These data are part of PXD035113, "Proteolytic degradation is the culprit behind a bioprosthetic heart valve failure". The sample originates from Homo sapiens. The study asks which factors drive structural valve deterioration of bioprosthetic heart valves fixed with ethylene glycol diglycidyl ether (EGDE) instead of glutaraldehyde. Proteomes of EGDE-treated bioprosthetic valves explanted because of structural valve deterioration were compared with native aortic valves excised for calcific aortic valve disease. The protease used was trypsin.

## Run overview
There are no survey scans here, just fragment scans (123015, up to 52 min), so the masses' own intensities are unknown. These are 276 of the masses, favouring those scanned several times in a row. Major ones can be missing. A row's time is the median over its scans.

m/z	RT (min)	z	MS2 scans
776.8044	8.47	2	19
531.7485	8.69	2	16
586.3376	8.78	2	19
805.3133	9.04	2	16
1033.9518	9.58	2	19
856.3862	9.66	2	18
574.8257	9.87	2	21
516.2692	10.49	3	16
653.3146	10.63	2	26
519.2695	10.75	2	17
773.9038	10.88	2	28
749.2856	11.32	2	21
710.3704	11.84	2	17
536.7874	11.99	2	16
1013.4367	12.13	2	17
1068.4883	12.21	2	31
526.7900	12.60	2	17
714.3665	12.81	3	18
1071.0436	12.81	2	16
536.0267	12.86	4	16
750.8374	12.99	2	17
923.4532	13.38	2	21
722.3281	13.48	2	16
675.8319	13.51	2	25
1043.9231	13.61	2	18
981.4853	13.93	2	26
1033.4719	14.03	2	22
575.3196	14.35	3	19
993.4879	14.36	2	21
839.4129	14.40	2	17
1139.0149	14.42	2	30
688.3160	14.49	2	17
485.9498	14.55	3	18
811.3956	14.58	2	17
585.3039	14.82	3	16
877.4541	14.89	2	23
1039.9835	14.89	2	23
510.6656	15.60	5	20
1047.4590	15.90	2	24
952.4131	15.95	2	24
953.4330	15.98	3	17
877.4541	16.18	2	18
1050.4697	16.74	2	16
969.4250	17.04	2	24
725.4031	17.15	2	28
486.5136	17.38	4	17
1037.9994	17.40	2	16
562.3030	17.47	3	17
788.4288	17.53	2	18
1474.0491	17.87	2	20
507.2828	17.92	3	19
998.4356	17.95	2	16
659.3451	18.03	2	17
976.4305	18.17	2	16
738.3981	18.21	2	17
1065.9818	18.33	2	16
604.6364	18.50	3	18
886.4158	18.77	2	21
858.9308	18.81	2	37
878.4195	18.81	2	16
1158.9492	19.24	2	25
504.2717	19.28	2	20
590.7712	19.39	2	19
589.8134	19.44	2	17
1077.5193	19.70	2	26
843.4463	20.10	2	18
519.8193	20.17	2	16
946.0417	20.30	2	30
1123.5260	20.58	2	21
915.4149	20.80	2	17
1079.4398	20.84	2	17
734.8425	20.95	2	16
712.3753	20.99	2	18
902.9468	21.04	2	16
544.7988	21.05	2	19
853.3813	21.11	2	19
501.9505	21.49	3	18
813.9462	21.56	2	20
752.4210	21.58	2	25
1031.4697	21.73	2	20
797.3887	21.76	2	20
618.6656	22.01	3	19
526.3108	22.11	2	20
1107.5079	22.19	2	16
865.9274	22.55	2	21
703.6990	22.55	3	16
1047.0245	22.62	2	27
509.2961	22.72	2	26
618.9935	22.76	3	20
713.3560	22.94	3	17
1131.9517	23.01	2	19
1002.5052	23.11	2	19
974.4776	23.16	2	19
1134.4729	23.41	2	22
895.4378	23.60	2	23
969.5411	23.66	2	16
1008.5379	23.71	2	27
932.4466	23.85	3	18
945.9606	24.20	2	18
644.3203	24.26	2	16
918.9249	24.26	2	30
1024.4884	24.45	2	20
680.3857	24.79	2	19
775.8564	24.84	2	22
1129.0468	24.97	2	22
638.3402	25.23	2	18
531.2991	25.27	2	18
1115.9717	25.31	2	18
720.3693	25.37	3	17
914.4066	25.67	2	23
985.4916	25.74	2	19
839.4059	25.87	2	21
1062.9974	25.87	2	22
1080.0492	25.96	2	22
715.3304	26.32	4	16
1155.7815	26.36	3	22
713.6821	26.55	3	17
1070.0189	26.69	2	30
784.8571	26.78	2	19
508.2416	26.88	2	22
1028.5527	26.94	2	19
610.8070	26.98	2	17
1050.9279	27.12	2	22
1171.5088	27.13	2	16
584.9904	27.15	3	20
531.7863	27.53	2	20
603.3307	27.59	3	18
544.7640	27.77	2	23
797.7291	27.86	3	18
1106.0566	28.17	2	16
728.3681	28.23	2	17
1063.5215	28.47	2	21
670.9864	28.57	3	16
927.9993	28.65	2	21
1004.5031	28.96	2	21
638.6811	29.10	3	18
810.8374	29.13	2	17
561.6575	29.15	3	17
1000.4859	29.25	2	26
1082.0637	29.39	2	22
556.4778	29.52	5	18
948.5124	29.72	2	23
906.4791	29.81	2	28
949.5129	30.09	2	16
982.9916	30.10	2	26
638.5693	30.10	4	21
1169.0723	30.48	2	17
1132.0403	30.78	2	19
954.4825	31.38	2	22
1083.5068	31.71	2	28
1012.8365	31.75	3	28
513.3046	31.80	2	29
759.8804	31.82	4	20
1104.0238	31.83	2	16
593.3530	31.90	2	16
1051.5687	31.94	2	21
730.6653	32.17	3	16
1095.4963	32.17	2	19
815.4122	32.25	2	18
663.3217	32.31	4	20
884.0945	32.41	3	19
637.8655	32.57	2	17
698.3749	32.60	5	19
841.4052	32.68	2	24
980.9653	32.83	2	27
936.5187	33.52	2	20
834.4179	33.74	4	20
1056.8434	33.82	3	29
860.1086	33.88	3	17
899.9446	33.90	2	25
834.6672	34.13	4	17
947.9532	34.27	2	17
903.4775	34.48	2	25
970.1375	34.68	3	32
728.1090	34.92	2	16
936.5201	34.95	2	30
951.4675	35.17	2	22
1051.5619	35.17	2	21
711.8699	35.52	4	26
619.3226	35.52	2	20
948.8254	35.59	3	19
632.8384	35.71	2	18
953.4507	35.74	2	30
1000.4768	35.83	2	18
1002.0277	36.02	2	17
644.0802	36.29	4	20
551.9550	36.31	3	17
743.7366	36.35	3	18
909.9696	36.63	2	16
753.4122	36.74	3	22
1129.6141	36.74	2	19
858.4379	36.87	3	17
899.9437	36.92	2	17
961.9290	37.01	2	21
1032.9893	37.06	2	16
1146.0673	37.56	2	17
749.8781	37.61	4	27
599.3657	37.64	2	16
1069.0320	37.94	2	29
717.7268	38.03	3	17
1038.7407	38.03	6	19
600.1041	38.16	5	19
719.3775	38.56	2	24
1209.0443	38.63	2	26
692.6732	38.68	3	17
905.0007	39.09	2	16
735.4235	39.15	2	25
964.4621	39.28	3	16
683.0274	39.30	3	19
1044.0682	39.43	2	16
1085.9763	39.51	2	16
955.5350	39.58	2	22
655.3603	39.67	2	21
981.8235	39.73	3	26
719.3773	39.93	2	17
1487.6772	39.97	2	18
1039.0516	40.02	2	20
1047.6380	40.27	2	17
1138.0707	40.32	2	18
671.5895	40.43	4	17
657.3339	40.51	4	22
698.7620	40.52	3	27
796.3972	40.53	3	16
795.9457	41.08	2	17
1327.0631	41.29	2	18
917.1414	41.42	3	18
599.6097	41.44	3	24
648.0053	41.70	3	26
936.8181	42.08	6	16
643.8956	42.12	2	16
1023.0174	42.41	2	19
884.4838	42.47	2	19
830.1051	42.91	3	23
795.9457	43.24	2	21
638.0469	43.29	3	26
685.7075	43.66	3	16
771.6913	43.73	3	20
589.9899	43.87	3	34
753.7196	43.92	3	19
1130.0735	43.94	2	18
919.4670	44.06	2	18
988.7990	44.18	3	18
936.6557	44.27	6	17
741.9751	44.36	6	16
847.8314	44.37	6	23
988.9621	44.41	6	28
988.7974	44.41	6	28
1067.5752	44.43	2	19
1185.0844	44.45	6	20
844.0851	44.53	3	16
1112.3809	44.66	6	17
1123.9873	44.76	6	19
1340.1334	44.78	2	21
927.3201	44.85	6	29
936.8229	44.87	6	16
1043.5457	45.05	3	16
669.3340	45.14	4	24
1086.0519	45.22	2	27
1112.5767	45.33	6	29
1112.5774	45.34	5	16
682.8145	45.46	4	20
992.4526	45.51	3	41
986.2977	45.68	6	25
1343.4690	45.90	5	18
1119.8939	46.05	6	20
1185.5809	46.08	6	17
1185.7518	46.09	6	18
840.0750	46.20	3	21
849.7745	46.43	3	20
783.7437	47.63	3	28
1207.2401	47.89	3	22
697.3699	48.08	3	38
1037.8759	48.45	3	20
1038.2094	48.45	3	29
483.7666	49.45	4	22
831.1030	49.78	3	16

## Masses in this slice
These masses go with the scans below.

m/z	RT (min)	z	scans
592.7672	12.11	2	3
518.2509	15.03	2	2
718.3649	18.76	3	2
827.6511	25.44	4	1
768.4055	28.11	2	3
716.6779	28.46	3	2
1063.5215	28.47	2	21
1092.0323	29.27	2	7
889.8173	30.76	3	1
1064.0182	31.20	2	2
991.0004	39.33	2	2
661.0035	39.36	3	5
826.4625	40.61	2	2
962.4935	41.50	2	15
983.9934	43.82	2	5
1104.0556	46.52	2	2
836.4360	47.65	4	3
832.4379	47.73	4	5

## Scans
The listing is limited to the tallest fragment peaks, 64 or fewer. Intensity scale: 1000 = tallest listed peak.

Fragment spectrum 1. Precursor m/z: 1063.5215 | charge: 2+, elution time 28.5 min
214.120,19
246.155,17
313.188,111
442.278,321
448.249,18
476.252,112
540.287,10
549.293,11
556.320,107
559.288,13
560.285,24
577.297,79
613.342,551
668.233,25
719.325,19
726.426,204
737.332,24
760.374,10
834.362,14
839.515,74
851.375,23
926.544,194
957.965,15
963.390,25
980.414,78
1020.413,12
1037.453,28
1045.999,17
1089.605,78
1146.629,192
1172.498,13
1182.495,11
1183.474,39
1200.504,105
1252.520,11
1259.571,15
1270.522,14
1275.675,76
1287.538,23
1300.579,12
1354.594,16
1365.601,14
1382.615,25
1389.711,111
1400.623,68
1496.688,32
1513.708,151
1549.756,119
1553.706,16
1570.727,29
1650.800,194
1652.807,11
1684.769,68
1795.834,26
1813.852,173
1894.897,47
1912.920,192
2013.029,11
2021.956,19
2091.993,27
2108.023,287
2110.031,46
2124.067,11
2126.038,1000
Annotated peaks:
2126.038: p
613.342: y6
442.278: y4
726.426: y7
1650.800: y15
926.544: y9
1146.629: y11
1912.920: y17
1813.852: y16
1513.708: b13
1549.756: y14
476.252: b4
313.188: b3
1389.711: y13
556.320: y5
1200.504: b10
577.297: b5
980.414: b8
1089.605: y10
1275.675: y12
839.515: y8
1684.769: b15
1400.623: b12
1894.897: y17-H2O
1183.474: b10-NH3
1496.688: b13-NH3
1570.727: b14
1037.453: b9
1795.834: y16-H2O
1382.615: b12-H2O
963.390: b8-NH3
737.332: b6
851.375: b7
1287.538: b11
214.120: b2
719.325: b6-H2O
246.155: y2
1553.706: b14-NH3
1270.522: b11-NH3
559.288: b5-H2O
1020.413: b9-NH3
1182.495: b10-H2O
Possible identities: {"NVVYTC(+57.02)NEGYSLIGNPVAR": "99%"}

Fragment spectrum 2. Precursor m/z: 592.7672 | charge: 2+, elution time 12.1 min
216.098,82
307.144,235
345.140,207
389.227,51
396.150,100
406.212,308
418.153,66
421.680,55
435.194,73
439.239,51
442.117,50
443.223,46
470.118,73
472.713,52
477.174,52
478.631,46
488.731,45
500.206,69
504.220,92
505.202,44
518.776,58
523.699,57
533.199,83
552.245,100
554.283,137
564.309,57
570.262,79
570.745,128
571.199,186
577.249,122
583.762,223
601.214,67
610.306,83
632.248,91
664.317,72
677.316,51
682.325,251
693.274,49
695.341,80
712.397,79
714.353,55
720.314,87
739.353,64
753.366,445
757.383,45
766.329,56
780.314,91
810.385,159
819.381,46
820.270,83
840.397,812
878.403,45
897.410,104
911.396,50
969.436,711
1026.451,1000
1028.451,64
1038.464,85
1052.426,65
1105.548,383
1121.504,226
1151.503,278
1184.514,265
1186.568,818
Annotated peaks:
1026.451: y9
840.397: y7
969.436: y8
753.366: y6
406.212: y3
682.325: y5
307.144: y2
583.762: p-H2O^2
345.140: b3
632.248: b6
216.098: b2
664.317: y5-H2O
878.403: b8
Possible identities: {"(+57.02)-TGESAEFVC(+57.02)K": "85%", "another sequence or form": "15%"}

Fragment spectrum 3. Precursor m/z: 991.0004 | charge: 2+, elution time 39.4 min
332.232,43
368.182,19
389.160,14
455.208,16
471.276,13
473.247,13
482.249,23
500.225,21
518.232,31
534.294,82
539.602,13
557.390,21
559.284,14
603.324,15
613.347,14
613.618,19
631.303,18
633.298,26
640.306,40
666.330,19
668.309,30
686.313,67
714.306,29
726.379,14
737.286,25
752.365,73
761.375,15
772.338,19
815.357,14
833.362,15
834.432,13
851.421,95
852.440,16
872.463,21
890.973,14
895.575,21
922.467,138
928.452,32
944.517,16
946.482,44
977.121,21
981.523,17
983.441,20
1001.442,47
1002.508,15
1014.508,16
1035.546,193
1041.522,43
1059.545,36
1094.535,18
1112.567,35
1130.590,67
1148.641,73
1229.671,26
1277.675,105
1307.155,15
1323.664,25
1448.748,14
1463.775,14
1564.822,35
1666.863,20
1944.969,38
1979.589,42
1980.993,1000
Annotated peaks:
1035.546: y9
922.467: y8
1277.675: y11
851.421: y7
534.294: y4
752.365: y6
1148.641: y10
686.313: b6-H2O
1130.590: b10
332.232: y2
1041.522: b9-H2O
1059.545: b9
1564.822: y13
1112.567: b10-H2O
928.452: b8-H2O
1229.671: b11
833.362: b7
1463.775: y12
815.357: b7-H2O
Possible identities: {"DSITTWEILAVSMSDK(+57.02)K": "65%", "DSITTWEILAVSMSDKK(+57.02)": "5%", "another sequence or form": "30%"}
Localization is not certain.

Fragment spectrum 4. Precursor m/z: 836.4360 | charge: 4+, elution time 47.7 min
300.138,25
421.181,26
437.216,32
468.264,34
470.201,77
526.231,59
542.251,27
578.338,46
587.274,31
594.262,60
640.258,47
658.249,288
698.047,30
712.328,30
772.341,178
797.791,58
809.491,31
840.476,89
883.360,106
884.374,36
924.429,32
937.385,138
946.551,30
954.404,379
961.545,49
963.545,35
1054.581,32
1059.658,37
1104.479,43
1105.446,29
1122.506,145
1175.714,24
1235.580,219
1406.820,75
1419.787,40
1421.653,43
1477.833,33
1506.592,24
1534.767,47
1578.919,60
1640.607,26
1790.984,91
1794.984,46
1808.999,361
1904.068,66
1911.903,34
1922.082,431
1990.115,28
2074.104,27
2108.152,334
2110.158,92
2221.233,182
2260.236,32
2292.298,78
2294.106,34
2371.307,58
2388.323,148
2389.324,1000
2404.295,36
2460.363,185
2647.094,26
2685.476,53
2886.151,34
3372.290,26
Annotated peaks:
2389.324: y21
1922.082: y17
954.404: b9
1808.999: y16
2108.152: y18
658.249: b6
1235.580: b12
2460.363: y22
2221.233: y19
1122.506: b11
937.385: b9-NH3
883.360: b8
1790.984: y16-H2O
840.476: y15^2
2292.298: y20
1406.820: y12
1904.068: y17-H2O
1578.919: y14
2371.307: y21-H2O
2685.476: y24
961.545: y17^2
578.338: y10-NH3^2
1421.653: b13
1104.479: b11-H2O
468.264: int. PALW
1477.833: y13
1054.581: y18^2
437.216: int. LHEG
809.491: y7
946.551: y8
1105.446: b11-NH3
Possible identities: {"NPSDPM(+15.99)PQAPALWIETTAYALLHLLLHEGK": "90%"}

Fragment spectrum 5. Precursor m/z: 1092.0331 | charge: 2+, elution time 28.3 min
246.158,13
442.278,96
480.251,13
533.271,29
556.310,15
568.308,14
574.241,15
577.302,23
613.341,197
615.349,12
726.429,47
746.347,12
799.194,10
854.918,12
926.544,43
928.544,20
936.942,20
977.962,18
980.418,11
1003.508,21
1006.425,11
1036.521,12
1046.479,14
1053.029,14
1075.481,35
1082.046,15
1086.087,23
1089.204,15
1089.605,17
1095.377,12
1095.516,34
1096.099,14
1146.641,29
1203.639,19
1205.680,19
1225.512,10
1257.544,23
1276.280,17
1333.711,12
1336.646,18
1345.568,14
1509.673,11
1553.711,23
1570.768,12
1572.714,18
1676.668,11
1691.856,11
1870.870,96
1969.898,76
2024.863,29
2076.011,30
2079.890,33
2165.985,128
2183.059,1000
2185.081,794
Annotated peaks:
2183.059: p
613.341: y6
442.278: y4
1870.870: y16
726.429: y7
926.544: y9
1146.641: y11
577.302: b5
1553.711: b13-NH3
1257.544: b10
1089.605: y10
556.310: y5
246.158: y2
Possible identities: {"NVVYTC(+57.02)NE(+57.02)GYSLIGNPVAR": "30%", "(+57.02)-NVVYTC(+57.02)NEGYSLIGNPVAR": "25%", "another sequence or form": "45%"}
Localization is not certain.

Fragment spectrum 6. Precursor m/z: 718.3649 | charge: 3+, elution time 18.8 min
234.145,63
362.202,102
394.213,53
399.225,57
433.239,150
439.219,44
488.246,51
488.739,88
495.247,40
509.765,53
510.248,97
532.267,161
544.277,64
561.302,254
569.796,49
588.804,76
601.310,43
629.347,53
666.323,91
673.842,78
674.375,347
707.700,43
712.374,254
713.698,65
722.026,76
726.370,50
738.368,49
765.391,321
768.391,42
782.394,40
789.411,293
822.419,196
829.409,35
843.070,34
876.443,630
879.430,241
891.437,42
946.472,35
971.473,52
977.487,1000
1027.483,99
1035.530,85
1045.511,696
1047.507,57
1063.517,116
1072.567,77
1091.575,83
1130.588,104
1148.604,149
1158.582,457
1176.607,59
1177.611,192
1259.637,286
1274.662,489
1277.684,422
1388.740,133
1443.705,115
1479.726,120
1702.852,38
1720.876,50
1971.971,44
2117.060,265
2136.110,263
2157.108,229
Annotated peaks:
977.487: y9
1045.511: b11-H2O
876.443: y8
1274.662: y12
1158.582: b12-H2O
674.375: y6
765.391: b7
789.411: y7
1259.637: b13-H2O
561.302: y5
712.374: p-H2O^3
879.430: b9
822.419: b8
1177.611: y11
532.267: b11^2
433.239: y4
1148.604: a12
1479.726: b15
1063.517: b11
362.202: y3
666.323: b6
488.739: b10^2
1035.530: a11
673.842: b14-H2O^2
1072.567: y10-H2O
588.804: b12^2
544.277: y5-NH3
234.145: y2
1176.607: b12
399.225: int. PSLT
1720.876: b17
1702.852: b17-H2O
Possible identities: {"ATVHEQVGGPSLTSDLQAQSK": "99%"}

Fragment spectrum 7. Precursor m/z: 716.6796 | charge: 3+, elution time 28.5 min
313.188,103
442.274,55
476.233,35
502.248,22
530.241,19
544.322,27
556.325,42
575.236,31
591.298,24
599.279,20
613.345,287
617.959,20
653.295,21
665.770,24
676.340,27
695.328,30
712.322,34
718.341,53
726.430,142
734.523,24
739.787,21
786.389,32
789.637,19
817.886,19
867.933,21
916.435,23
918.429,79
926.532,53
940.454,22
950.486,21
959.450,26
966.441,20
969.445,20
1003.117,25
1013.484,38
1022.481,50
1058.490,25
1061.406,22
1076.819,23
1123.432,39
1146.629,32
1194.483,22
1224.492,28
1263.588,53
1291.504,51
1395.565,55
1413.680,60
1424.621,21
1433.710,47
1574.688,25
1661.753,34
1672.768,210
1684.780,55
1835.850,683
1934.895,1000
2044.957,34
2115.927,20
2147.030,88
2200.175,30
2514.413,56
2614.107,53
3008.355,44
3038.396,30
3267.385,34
Relative to scan 1, the neutral mass is about 21.99 Da heavier. The peaks in common include that scan's b3, y4, y5, y6, y7, y9 and y11. Shifted by that mass: scan 1's y15 to 1672.768, y16 to 1835.850, y17 to 1934.895.
Annotated peaks:
1934.895: y17
1835.850: y16
613.345: y6
1672.768: y15
726.430: y7
313.188: b3
918.429: y16^2
442.274: y4
926.532: y9
1291.504: b11-H2O
556.325: y5
1146.629: y11
959.450: y17-NH3^2
1574.688: b14-H2O
Possible identities: {"NVVYTC(+57.02)NEGYSLIGNPVAR with a sodium ion in place of a proton (+21.982 Da) (unlocalised)": "90%"}

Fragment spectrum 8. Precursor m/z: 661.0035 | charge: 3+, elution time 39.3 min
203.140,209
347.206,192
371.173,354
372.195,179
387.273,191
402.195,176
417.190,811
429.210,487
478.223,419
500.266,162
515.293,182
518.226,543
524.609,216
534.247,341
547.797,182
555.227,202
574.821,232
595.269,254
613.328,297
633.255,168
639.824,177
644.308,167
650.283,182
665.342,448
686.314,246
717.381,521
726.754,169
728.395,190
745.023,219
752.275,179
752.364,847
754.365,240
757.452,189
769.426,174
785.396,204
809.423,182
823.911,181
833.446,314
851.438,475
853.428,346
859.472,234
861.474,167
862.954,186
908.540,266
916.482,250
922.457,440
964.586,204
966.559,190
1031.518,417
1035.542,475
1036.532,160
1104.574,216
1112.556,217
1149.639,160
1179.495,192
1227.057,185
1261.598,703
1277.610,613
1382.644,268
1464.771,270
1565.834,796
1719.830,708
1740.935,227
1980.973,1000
Annotated peaks:
752.364: y6
417.190: b4
518.226: int. TTWE
851.438: y7
1035.542: y9
665.342: y5
922.457: y8
833.446: y14^2
686.314: b6-H2O
574.821: y10^2
1112.556: b10-H2O
Possible identities: {"DSITTWEILAVSMSDK(+57.02)K": "35%", "DSITTWEILAVSMSD(+57.02)KK": "25%", "DSITTWEILAVSM(+57.02)SDKK": "15%", "another sequence or form": "25%"}
Localization is not certain.

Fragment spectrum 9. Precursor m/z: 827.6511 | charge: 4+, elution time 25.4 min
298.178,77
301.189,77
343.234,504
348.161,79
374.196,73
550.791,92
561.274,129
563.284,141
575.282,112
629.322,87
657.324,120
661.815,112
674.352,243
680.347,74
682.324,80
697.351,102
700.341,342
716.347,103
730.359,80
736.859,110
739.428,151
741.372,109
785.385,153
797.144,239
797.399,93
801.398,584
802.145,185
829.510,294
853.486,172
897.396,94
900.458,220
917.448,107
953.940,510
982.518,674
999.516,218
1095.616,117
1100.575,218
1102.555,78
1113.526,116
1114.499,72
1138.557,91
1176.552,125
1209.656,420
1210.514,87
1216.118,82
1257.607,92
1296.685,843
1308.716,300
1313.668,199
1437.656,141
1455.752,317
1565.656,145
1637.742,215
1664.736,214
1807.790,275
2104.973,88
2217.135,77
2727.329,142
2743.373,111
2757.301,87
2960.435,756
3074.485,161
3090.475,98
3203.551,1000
Annotated peaks: no ion series assigned
Possible identities: unknown

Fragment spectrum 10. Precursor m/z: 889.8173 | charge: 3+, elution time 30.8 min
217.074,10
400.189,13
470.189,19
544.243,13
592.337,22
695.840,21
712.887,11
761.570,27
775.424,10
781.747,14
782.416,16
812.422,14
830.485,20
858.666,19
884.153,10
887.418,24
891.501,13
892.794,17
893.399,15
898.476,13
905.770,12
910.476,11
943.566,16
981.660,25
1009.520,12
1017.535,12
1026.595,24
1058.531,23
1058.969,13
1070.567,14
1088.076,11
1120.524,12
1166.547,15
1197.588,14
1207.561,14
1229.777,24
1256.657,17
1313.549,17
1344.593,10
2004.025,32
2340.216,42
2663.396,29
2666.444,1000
Annotated peaks:
2340.216: y21
1026.595: y10-H2O
830.485: y8
943.566: y9
812.422: b14^2
1070.567: y19^2
1017.535: b18-H2O^2
910.476: b16-H2O^2
712.887: y13^2
884.153: p-NH3^3
Possible identities: {"TLLAEHHITNLGWHTLTLPSSGLR": "90%"}

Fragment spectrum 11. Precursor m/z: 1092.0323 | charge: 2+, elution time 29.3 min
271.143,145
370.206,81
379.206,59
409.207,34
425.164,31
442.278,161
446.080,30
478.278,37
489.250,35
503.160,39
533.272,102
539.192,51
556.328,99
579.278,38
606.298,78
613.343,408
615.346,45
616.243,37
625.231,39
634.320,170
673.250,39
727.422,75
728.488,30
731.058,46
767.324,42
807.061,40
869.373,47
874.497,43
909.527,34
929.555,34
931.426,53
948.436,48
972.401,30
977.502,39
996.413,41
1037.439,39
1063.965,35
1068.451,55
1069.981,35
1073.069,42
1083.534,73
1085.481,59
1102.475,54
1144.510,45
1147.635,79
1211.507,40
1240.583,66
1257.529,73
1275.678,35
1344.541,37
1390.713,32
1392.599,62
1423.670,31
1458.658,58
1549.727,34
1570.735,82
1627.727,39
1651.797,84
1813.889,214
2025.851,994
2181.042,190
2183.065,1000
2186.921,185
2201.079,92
Relative to scan 1, this peptide measures about 57.02 Da heavier. Shared peaks include that scan's y4, y5, y6, y12, y14 and y16. Shifted by that mass: that scan's b2 to 271.143, b3 to 370.206, b4 to 533.272, b5 to 634.320, b8 to 1037.439.
Annotated peaks:
2183.065: p
613.343: y6
1813.889: y16
634.320: b5
442.278: y4
271.143: b2
533.272: b4
556.328: y5
1570.735: b13
370.206: b3
1257.529: b10
1083.534: p-NH3^2
539.192: int. YTC(+57.02)N
948.436: y17-NH3^2
1627.727: b14
1037.439: b8
1344.541: b11
1275.678: y12
1549.727: y14
909.527: y9-NH3
Possible identities: {"(+57.02)-NVVYTC(+57.02)NEGYSLIGNPVAR": "70%", "another sequence or form": "30%"}

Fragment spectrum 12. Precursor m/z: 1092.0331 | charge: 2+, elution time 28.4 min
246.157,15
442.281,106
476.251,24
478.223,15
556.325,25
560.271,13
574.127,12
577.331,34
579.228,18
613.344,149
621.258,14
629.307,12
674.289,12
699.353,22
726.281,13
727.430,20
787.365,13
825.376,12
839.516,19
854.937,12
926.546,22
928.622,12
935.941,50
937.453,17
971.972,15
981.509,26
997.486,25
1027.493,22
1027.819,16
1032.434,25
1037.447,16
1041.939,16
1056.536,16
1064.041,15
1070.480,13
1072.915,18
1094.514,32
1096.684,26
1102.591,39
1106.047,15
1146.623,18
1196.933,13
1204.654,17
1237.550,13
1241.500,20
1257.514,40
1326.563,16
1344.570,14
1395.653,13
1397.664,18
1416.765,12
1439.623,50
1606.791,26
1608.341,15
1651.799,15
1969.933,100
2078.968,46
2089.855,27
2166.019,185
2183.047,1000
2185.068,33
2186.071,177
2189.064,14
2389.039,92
Against scan 1, the neutral mass is about 57.02 Da heavier. Shared peaks include scan 1's b4, y2, y4, y5, y6, y8, y9 and y11. Moved by the same mass: scan 1's b8 to 1037.447, b10 to 1257.514, b11 to 1344.570, y14 to 1606.791, y17 to 1969.933.
Annotated peaks:
613.344: y6
442.281: y4
1969.933: y17
935.941: y16^2
1439.623: b12-H2O
1257.514: b10
1606.791: y14
556.325: y5
476.251: b4
926.546: y9
839.516: y8
1146.623: y11
1326.563: b11-H2O
1037.447: b8
246.157: y2
1344.570: b11
560.271: b5-NH3
Possible identities: {"NVVYTC(+57.02)NE(+57.02)GYSLIGNPVAR": "70%", "another sequence or form": "30%"}

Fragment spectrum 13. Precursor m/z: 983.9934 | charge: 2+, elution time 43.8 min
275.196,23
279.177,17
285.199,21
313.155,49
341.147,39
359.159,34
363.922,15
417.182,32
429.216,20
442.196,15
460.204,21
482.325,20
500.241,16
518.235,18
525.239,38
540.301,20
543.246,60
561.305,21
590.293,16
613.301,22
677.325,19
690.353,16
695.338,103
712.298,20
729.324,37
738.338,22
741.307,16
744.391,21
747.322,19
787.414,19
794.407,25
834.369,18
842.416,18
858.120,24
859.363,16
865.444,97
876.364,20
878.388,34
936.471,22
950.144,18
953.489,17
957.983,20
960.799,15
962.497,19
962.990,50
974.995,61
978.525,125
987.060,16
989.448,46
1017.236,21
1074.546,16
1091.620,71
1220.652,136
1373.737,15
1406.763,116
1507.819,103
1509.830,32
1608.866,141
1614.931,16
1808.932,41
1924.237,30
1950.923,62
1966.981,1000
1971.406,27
Annotated peaks:
1966.981: p
1220.652: y11
978.525: y9
1406.763: y12
695.338: y6
865.444: y8
1091.620: y10
974.995: p-H2O^2
543.246: b5-H2O
989.448: b8
1808.932: y16
341.147: b3-H2O
729.324: b6-H2O
359.159: b3
794.407: y7
460.204: b4
876.364: b7
429.216: int. WEI
677.325: y6-H2O
747.322: b6
590.293: y5-H2O
442.196: b4-H2O
Possible identities: {"(+43.01)-DSITTWEILAVSMSDKK": "85%", "another sequence or form": "15%"}

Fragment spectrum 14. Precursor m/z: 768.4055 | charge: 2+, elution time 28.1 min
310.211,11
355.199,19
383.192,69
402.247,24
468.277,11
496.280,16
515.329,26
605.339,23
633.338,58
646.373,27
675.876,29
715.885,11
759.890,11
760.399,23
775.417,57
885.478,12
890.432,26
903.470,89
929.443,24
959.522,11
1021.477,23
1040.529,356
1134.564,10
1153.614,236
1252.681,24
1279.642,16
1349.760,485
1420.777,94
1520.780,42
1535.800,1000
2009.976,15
Annotated peaks:
1535.800: p
1349.760: y12
1040.529: y9
1153.614: y10
1420.777: y13
903.470: y8
383.192: b4
633.338: b6
775.417: y7
646.373: y6
515.329: y5
890.432: b8
402.247: y4
1252.681: y11
1021.477: b9
605.339: a6
355.199: a4
496.280: b5
885.478: y8-H2O
759.890: p-NH3^2
310.211: int. PVI
1134.564: b10
Possible identities: {"DAPVIHQEMIGGLR": "99%"}

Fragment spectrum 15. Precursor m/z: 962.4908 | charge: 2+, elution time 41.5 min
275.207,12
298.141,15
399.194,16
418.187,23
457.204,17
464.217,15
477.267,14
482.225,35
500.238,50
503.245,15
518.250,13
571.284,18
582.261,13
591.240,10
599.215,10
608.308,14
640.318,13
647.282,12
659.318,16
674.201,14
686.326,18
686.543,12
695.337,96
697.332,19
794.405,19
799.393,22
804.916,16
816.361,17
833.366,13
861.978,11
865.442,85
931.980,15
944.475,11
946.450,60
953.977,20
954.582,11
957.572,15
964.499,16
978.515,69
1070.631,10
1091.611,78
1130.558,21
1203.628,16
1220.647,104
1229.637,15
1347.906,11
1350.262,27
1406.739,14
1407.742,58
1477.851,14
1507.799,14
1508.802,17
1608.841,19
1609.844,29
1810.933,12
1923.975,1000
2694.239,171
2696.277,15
Relative to scan 13, the neutral mass is about 43.01 Da lighter. Recurring here: that scan's y6, y7, y8, y9, y10, y11 and y12. Moved by the same mass: scan 13's b7 to 833.366, b8 to 946.450.
Annotated peaks:
1923.975: p
1220.647: y11
695.337: y6
865.442: y8
1091.611: y10
978.515: y9
946.450: b8
500.238: b5-H2O
1609.844: y14 M+1
1130.558: b10
953.977: p-NH3^2
1608.841: y14
794.405: y7
1203.628: y11-NH3
804.916: y14^2
1229.637: b11
298.141: b3-H2O
608.308: y5
1406.739: y12
477.267: y4
833.366: b7
518.250: b5
275.207: y2
Possible identities: {"DSITTWEILAVSMSDKK": "99%"}

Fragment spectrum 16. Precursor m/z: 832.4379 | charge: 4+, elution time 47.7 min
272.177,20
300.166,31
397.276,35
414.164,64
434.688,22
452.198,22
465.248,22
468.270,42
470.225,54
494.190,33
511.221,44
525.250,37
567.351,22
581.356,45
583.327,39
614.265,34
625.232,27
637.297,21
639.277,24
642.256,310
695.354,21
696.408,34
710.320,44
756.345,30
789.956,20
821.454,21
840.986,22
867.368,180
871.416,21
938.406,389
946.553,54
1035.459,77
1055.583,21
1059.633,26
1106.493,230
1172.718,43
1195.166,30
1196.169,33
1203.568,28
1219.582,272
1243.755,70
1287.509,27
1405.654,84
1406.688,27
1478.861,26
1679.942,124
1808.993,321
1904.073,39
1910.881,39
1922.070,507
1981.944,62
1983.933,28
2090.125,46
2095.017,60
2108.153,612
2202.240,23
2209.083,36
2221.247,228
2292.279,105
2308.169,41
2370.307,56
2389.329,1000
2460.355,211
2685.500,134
Compared with scan 4, this peptide measures about 15.99 Da lighter. Recurring here: that scan's y16, y17, y18, y19, y20, y21, y22 and y24. Shifted by that mass: scan 4's b6 to 642.256, b8 to 867.368, b9 to 938.406, b11 to 1106.493, b12 to 1219.582.
Annotated peaks:
2389.329: y21
2108.153: y18
1922.070: y17
938.406: b9
1808.993: y16
642.256: b6
1219.582: b12
1106.493: b11
2221.247: y19
2460.355: y22
867.368: b8
2685.500: y24
1679.942: y15
2292.279: y20
1405.654: b13
1035.459: b10
1243.755: y11
414.164: b4
946.553: y8
2090.125: y18-H2O
511.221: b5
1172.718: y10
583.327: y5
1904.073: y17-H2O
525.250: int. PMPQA
696.408: y6
614.265: a6
494.190: b5-NH3
1195.166: y21^2
625.232: b6-NH3
1059.633: y9
465.248: int. PQAPA
789.956: y14^2
Possible identities: {"NPSDPMPQAPALWIETTAYALLHLLLHEGK": "98%"}

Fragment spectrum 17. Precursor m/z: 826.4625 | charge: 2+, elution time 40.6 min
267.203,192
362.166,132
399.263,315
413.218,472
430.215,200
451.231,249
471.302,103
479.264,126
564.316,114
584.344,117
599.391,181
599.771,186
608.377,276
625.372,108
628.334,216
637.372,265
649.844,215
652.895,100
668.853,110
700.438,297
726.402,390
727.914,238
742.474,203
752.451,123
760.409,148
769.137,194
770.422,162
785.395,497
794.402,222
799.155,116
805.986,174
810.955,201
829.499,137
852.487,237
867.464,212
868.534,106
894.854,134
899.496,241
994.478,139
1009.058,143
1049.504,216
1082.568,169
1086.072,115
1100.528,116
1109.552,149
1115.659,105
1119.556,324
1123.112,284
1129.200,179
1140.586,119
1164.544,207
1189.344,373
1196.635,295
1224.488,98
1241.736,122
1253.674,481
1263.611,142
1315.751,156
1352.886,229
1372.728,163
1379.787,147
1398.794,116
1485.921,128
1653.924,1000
Annotated peaks:
785.395: y6
1253.674: y10
413.218: y3
726.402: y12^2
399.263: b4
608.377: b6-H2O
1140.586: y9
625.372: y5
Possible identities: {"LSVVLNQLC(+57.02)VLHEK": "75%", "another sequence or form": "25%"}

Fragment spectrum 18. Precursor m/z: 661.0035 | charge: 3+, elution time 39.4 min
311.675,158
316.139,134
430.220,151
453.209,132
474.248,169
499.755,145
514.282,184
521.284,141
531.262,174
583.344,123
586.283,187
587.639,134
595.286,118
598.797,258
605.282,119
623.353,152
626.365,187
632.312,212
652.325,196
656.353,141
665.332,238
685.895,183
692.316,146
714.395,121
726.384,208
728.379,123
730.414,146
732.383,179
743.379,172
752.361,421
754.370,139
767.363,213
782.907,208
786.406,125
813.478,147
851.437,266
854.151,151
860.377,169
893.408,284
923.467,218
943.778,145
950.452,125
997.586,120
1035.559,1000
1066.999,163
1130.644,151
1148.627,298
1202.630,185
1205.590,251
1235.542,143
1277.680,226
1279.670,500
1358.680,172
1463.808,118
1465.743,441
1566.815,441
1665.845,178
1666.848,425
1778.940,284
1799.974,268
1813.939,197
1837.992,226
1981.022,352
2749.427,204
Annotated peaks:
1035.559: y9
752.361: y6
1148.627: y10
1778.940: y15
851.437: y7
665.332: y5
1277.680: y11
782.907: y13^2
732.383: y12^2
1665.845: y14
Possible identities: {"DSITTWEILAVSMSDK(+57.02)K": "30%", "DSITTWEILAVSMSD(+57.02)KK": "20%", "DSITTWEILAVSM(+57.02)SDKK": "15%", "another sequence or form": "35%"}
Localization is not certain.

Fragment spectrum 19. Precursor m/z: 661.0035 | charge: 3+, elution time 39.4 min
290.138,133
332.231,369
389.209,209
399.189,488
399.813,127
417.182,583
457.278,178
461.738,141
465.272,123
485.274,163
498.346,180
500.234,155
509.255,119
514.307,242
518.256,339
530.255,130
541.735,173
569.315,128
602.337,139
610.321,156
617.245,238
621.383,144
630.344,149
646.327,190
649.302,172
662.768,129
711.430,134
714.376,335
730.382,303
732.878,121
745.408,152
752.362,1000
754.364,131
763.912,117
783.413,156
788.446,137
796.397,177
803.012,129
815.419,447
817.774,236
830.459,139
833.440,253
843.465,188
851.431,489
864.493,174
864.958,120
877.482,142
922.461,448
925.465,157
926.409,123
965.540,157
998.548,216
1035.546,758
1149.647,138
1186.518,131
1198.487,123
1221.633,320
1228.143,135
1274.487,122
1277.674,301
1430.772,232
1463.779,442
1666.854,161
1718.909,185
Compared with scan 15, this peptide measures about 57.02 Da heavier. Shared peaks include that scan's b5. Moved by the same mass: that scan's y2 to 332.231, y6 to 752.362, y7 to 851.431, y8 to 922.461, y9 to 1035.546.
Annotated peaks:
752.362: y6
1035.546: y9
851.431: y7
399.189: b4-H2O
922.461: y8
1463.779: y12
332.231: y2
518.256: b5
1277.674: y11
833.440: y14^2
500.234: b5-H2O
630.344: y11-H2O^2
461.738: y8^2
Possible identities: {"DSITTWEILAVSMSDK(+57.02)K": "60%", "DSITTWEILAVSM(+57.02)SDKK": "5%", "DSITTWEILAVSMSDKK(+57.02)": "5%", "another sequence or form": "30%"}
Localization is not certain.

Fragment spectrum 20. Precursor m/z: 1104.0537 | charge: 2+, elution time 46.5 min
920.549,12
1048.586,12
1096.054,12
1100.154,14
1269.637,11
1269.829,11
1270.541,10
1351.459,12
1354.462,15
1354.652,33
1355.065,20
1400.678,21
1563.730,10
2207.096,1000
Annotated peaks:
2207.096: p
1400.678: y11
1048.586: b9
1563.730: y12
1270.541: y10-NH3
Possible identities: {"LIAFAQYLQQC(+57.02)PFEDHVK": "60%", "another sequence or form": "40%"}

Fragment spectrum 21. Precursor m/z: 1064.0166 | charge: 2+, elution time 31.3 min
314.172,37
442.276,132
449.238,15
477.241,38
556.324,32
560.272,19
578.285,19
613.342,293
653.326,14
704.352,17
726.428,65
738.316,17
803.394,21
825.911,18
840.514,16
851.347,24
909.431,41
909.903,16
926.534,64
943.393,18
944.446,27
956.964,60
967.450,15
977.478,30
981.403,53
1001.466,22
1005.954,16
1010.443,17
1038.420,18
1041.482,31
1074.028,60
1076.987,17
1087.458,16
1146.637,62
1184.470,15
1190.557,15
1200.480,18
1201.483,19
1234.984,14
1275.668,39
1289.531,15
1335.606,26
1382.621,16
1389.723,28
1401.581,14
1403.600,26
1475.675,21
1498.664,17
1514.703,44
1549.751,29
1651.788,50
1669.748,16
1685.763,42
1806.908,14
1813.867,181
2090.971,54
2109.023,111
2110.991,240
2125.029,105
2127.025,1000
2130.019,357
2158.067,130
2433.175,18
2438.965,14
Against scan 1, this peptide measures about 0.99 Da heavier. Shared peaks include that scan's y6, y7, y9, y11, y12, y13, y14 and y16. Shifted by that mass: that scan's b3 to 314.172, b4 to 477.241, b5 to 578.285, b6 to 738.316, b8 to 981.403.
Annotated peaks:
2127.025: p
613.342: y6
1813.867: y16
442.276: y4
726.428: y7
926.534: y9
1146.637: y11
956.964: y17^2
981.403: b8
1514.703: b13
1685.763: b15
1275.668: y12
477.241: b4
314.172: b3
556.324: y5
1549.751: y14
1389.723: y13
1201.483: b10
560.272: b5-H2O
578.285: b5
825.911: y15^2
1038.420: b9
738.316: b6
1184.470: b10-NH3
449.238: a4
1401.581: b12
Possible identities: {"N(+0.98)VVYTC(+57.02)NEGYSLIGNPVAR": "95%"}

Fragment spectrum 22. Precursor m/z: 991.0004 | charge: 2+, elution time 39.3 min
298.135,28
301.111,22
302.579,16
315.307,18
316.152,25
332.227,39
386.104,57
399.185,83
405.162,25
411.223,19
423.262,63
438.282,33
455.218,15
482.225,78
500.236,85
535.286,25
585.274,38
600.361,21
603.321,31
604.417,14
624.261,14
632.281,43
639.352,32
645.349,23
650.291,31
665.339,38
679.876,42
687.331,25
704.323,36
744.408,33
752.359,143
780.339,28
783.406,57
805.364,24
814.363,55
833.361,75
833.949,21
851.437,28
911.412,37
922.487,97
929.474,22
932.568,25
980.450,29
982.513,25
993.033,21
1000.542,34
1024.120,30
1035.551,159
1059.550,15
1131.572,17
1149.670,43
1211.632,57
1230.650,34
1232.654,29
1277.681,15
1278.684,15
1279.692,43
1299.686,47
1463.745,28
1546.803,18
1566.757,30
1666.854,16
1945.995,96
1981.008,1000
Compared with scan 15, the neutral mass is about 57.02 Da heavier. Shared peaks include that scan's b7. Shifted by that mass: scan 15's y2 to 332.227, y5 to 665.339, y6 to 752.359, y7 to 851.437, y9 to 1035.551.
Annotated peaks:
1981.008: p
1035.551: y9
752.359: y6
500.236: b5-H2O
399.185: b4-H2O
833.361: b7
1211.632: b11-H2O
332.227: y2
665.339: y5
704.323: b6
639.352: y11^2
1463.745: y12
851.437: y7
298.135: b3-H2O
316.152: b3
1546.803: y13-H2O
1059.550: b9
1278.684: y11 M+1
1277.681: y11
Possible identities: {"DSITTWEILAVSMSDK(+57.02)K": "65%", "DSITTWEILAVSMSDKK(+57.02)": "5%", "another sequence or form": "30%"}
Localization is not certain.

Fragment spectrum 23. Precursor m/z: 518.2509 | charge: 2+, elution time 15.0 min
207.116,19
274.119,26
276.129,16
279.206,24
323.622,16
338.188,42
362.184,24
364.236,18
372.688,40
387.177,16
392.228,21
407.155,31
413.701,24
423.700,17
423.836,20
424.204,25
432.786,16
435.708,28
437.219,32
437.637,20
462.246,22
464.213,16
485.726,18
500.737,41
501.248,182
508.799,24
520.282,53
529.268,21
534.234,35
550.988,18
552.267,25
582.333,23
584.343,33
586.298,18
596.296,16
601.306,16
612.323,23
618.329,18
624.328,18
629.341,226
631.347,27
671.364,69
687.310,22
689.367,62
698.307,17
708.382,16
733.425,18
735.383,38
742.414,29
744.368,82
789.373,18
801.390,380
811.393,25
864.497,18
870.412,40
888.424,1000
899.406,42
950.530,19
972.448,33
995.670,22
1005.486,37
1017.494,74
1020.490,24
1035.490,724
Annotated peaks:
888.424: y7
1035.490: p
801.390: y6
629.341: y4
501.248: y3
744.368: y5
338.188: y2
870.412: y7-H2O
372.688: y5^2
407.155: b4
435.708: y7-H2O^2
274.119: b3-H2O
612.323: y4-NH3
207.116: a2
698.307: b6
464.213: int. GDKY
Possible identities: {"FSGDKYYR": "99%"}

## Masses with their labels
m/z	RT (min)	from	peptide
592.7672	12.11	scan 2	(+57.02)-TGESAEFVC(+57.02)K
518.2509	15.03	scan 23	FSGDKYYR
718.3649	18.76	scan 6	ATVHEQVGGPSLTSDLQAQSK
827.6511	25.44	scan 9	unknown
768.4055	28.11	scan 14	DAPVIHQEMIGGLR
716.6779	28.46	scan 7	NVVYTC(+57.02)NEGYSLIGNPVAR + a sodium ion in place of a proton (+21.982 Da) (site open)
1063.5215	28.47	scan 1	NVVYTC(+57.02)NEGYSLIGNPVAR
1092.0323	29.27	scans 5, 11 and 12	(+57.02)-NVVYTC(+57.02)NEGYSLIGNPVAR (uncertain)
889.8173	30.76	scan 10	TLLAEHHITNLGWHTLTLPSSGLR
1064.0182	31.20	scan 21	N(+0.98)VVYTC(+57.02)NEGYSLIGNPVAR
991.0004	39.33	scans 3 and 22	DSITTWEILAVSMSDK(+57.02)K (uncertain)
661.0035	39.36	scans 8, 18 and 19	DSITTWEILAVSMSDK(+57.02)K (uncertain)
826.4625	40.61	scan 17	LSVVLNQLC(+57.02)VLHEK (uncertain)
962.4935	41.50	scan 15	DSITTWEILAVSMSDKK
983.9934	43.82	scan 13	(+43.01)-DSITTWEILAVSMSDKK
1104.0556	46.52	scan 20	LIAFAQYLQQC(+57.02)PFEDHVK (uncertain)
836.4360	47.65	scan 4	NPSDPM(+15.99)PQAPALWIETTAYALLHLLLHEGK
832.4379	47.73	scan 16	NPSDPMPQAPALWIETTAYALLHLLLHEGK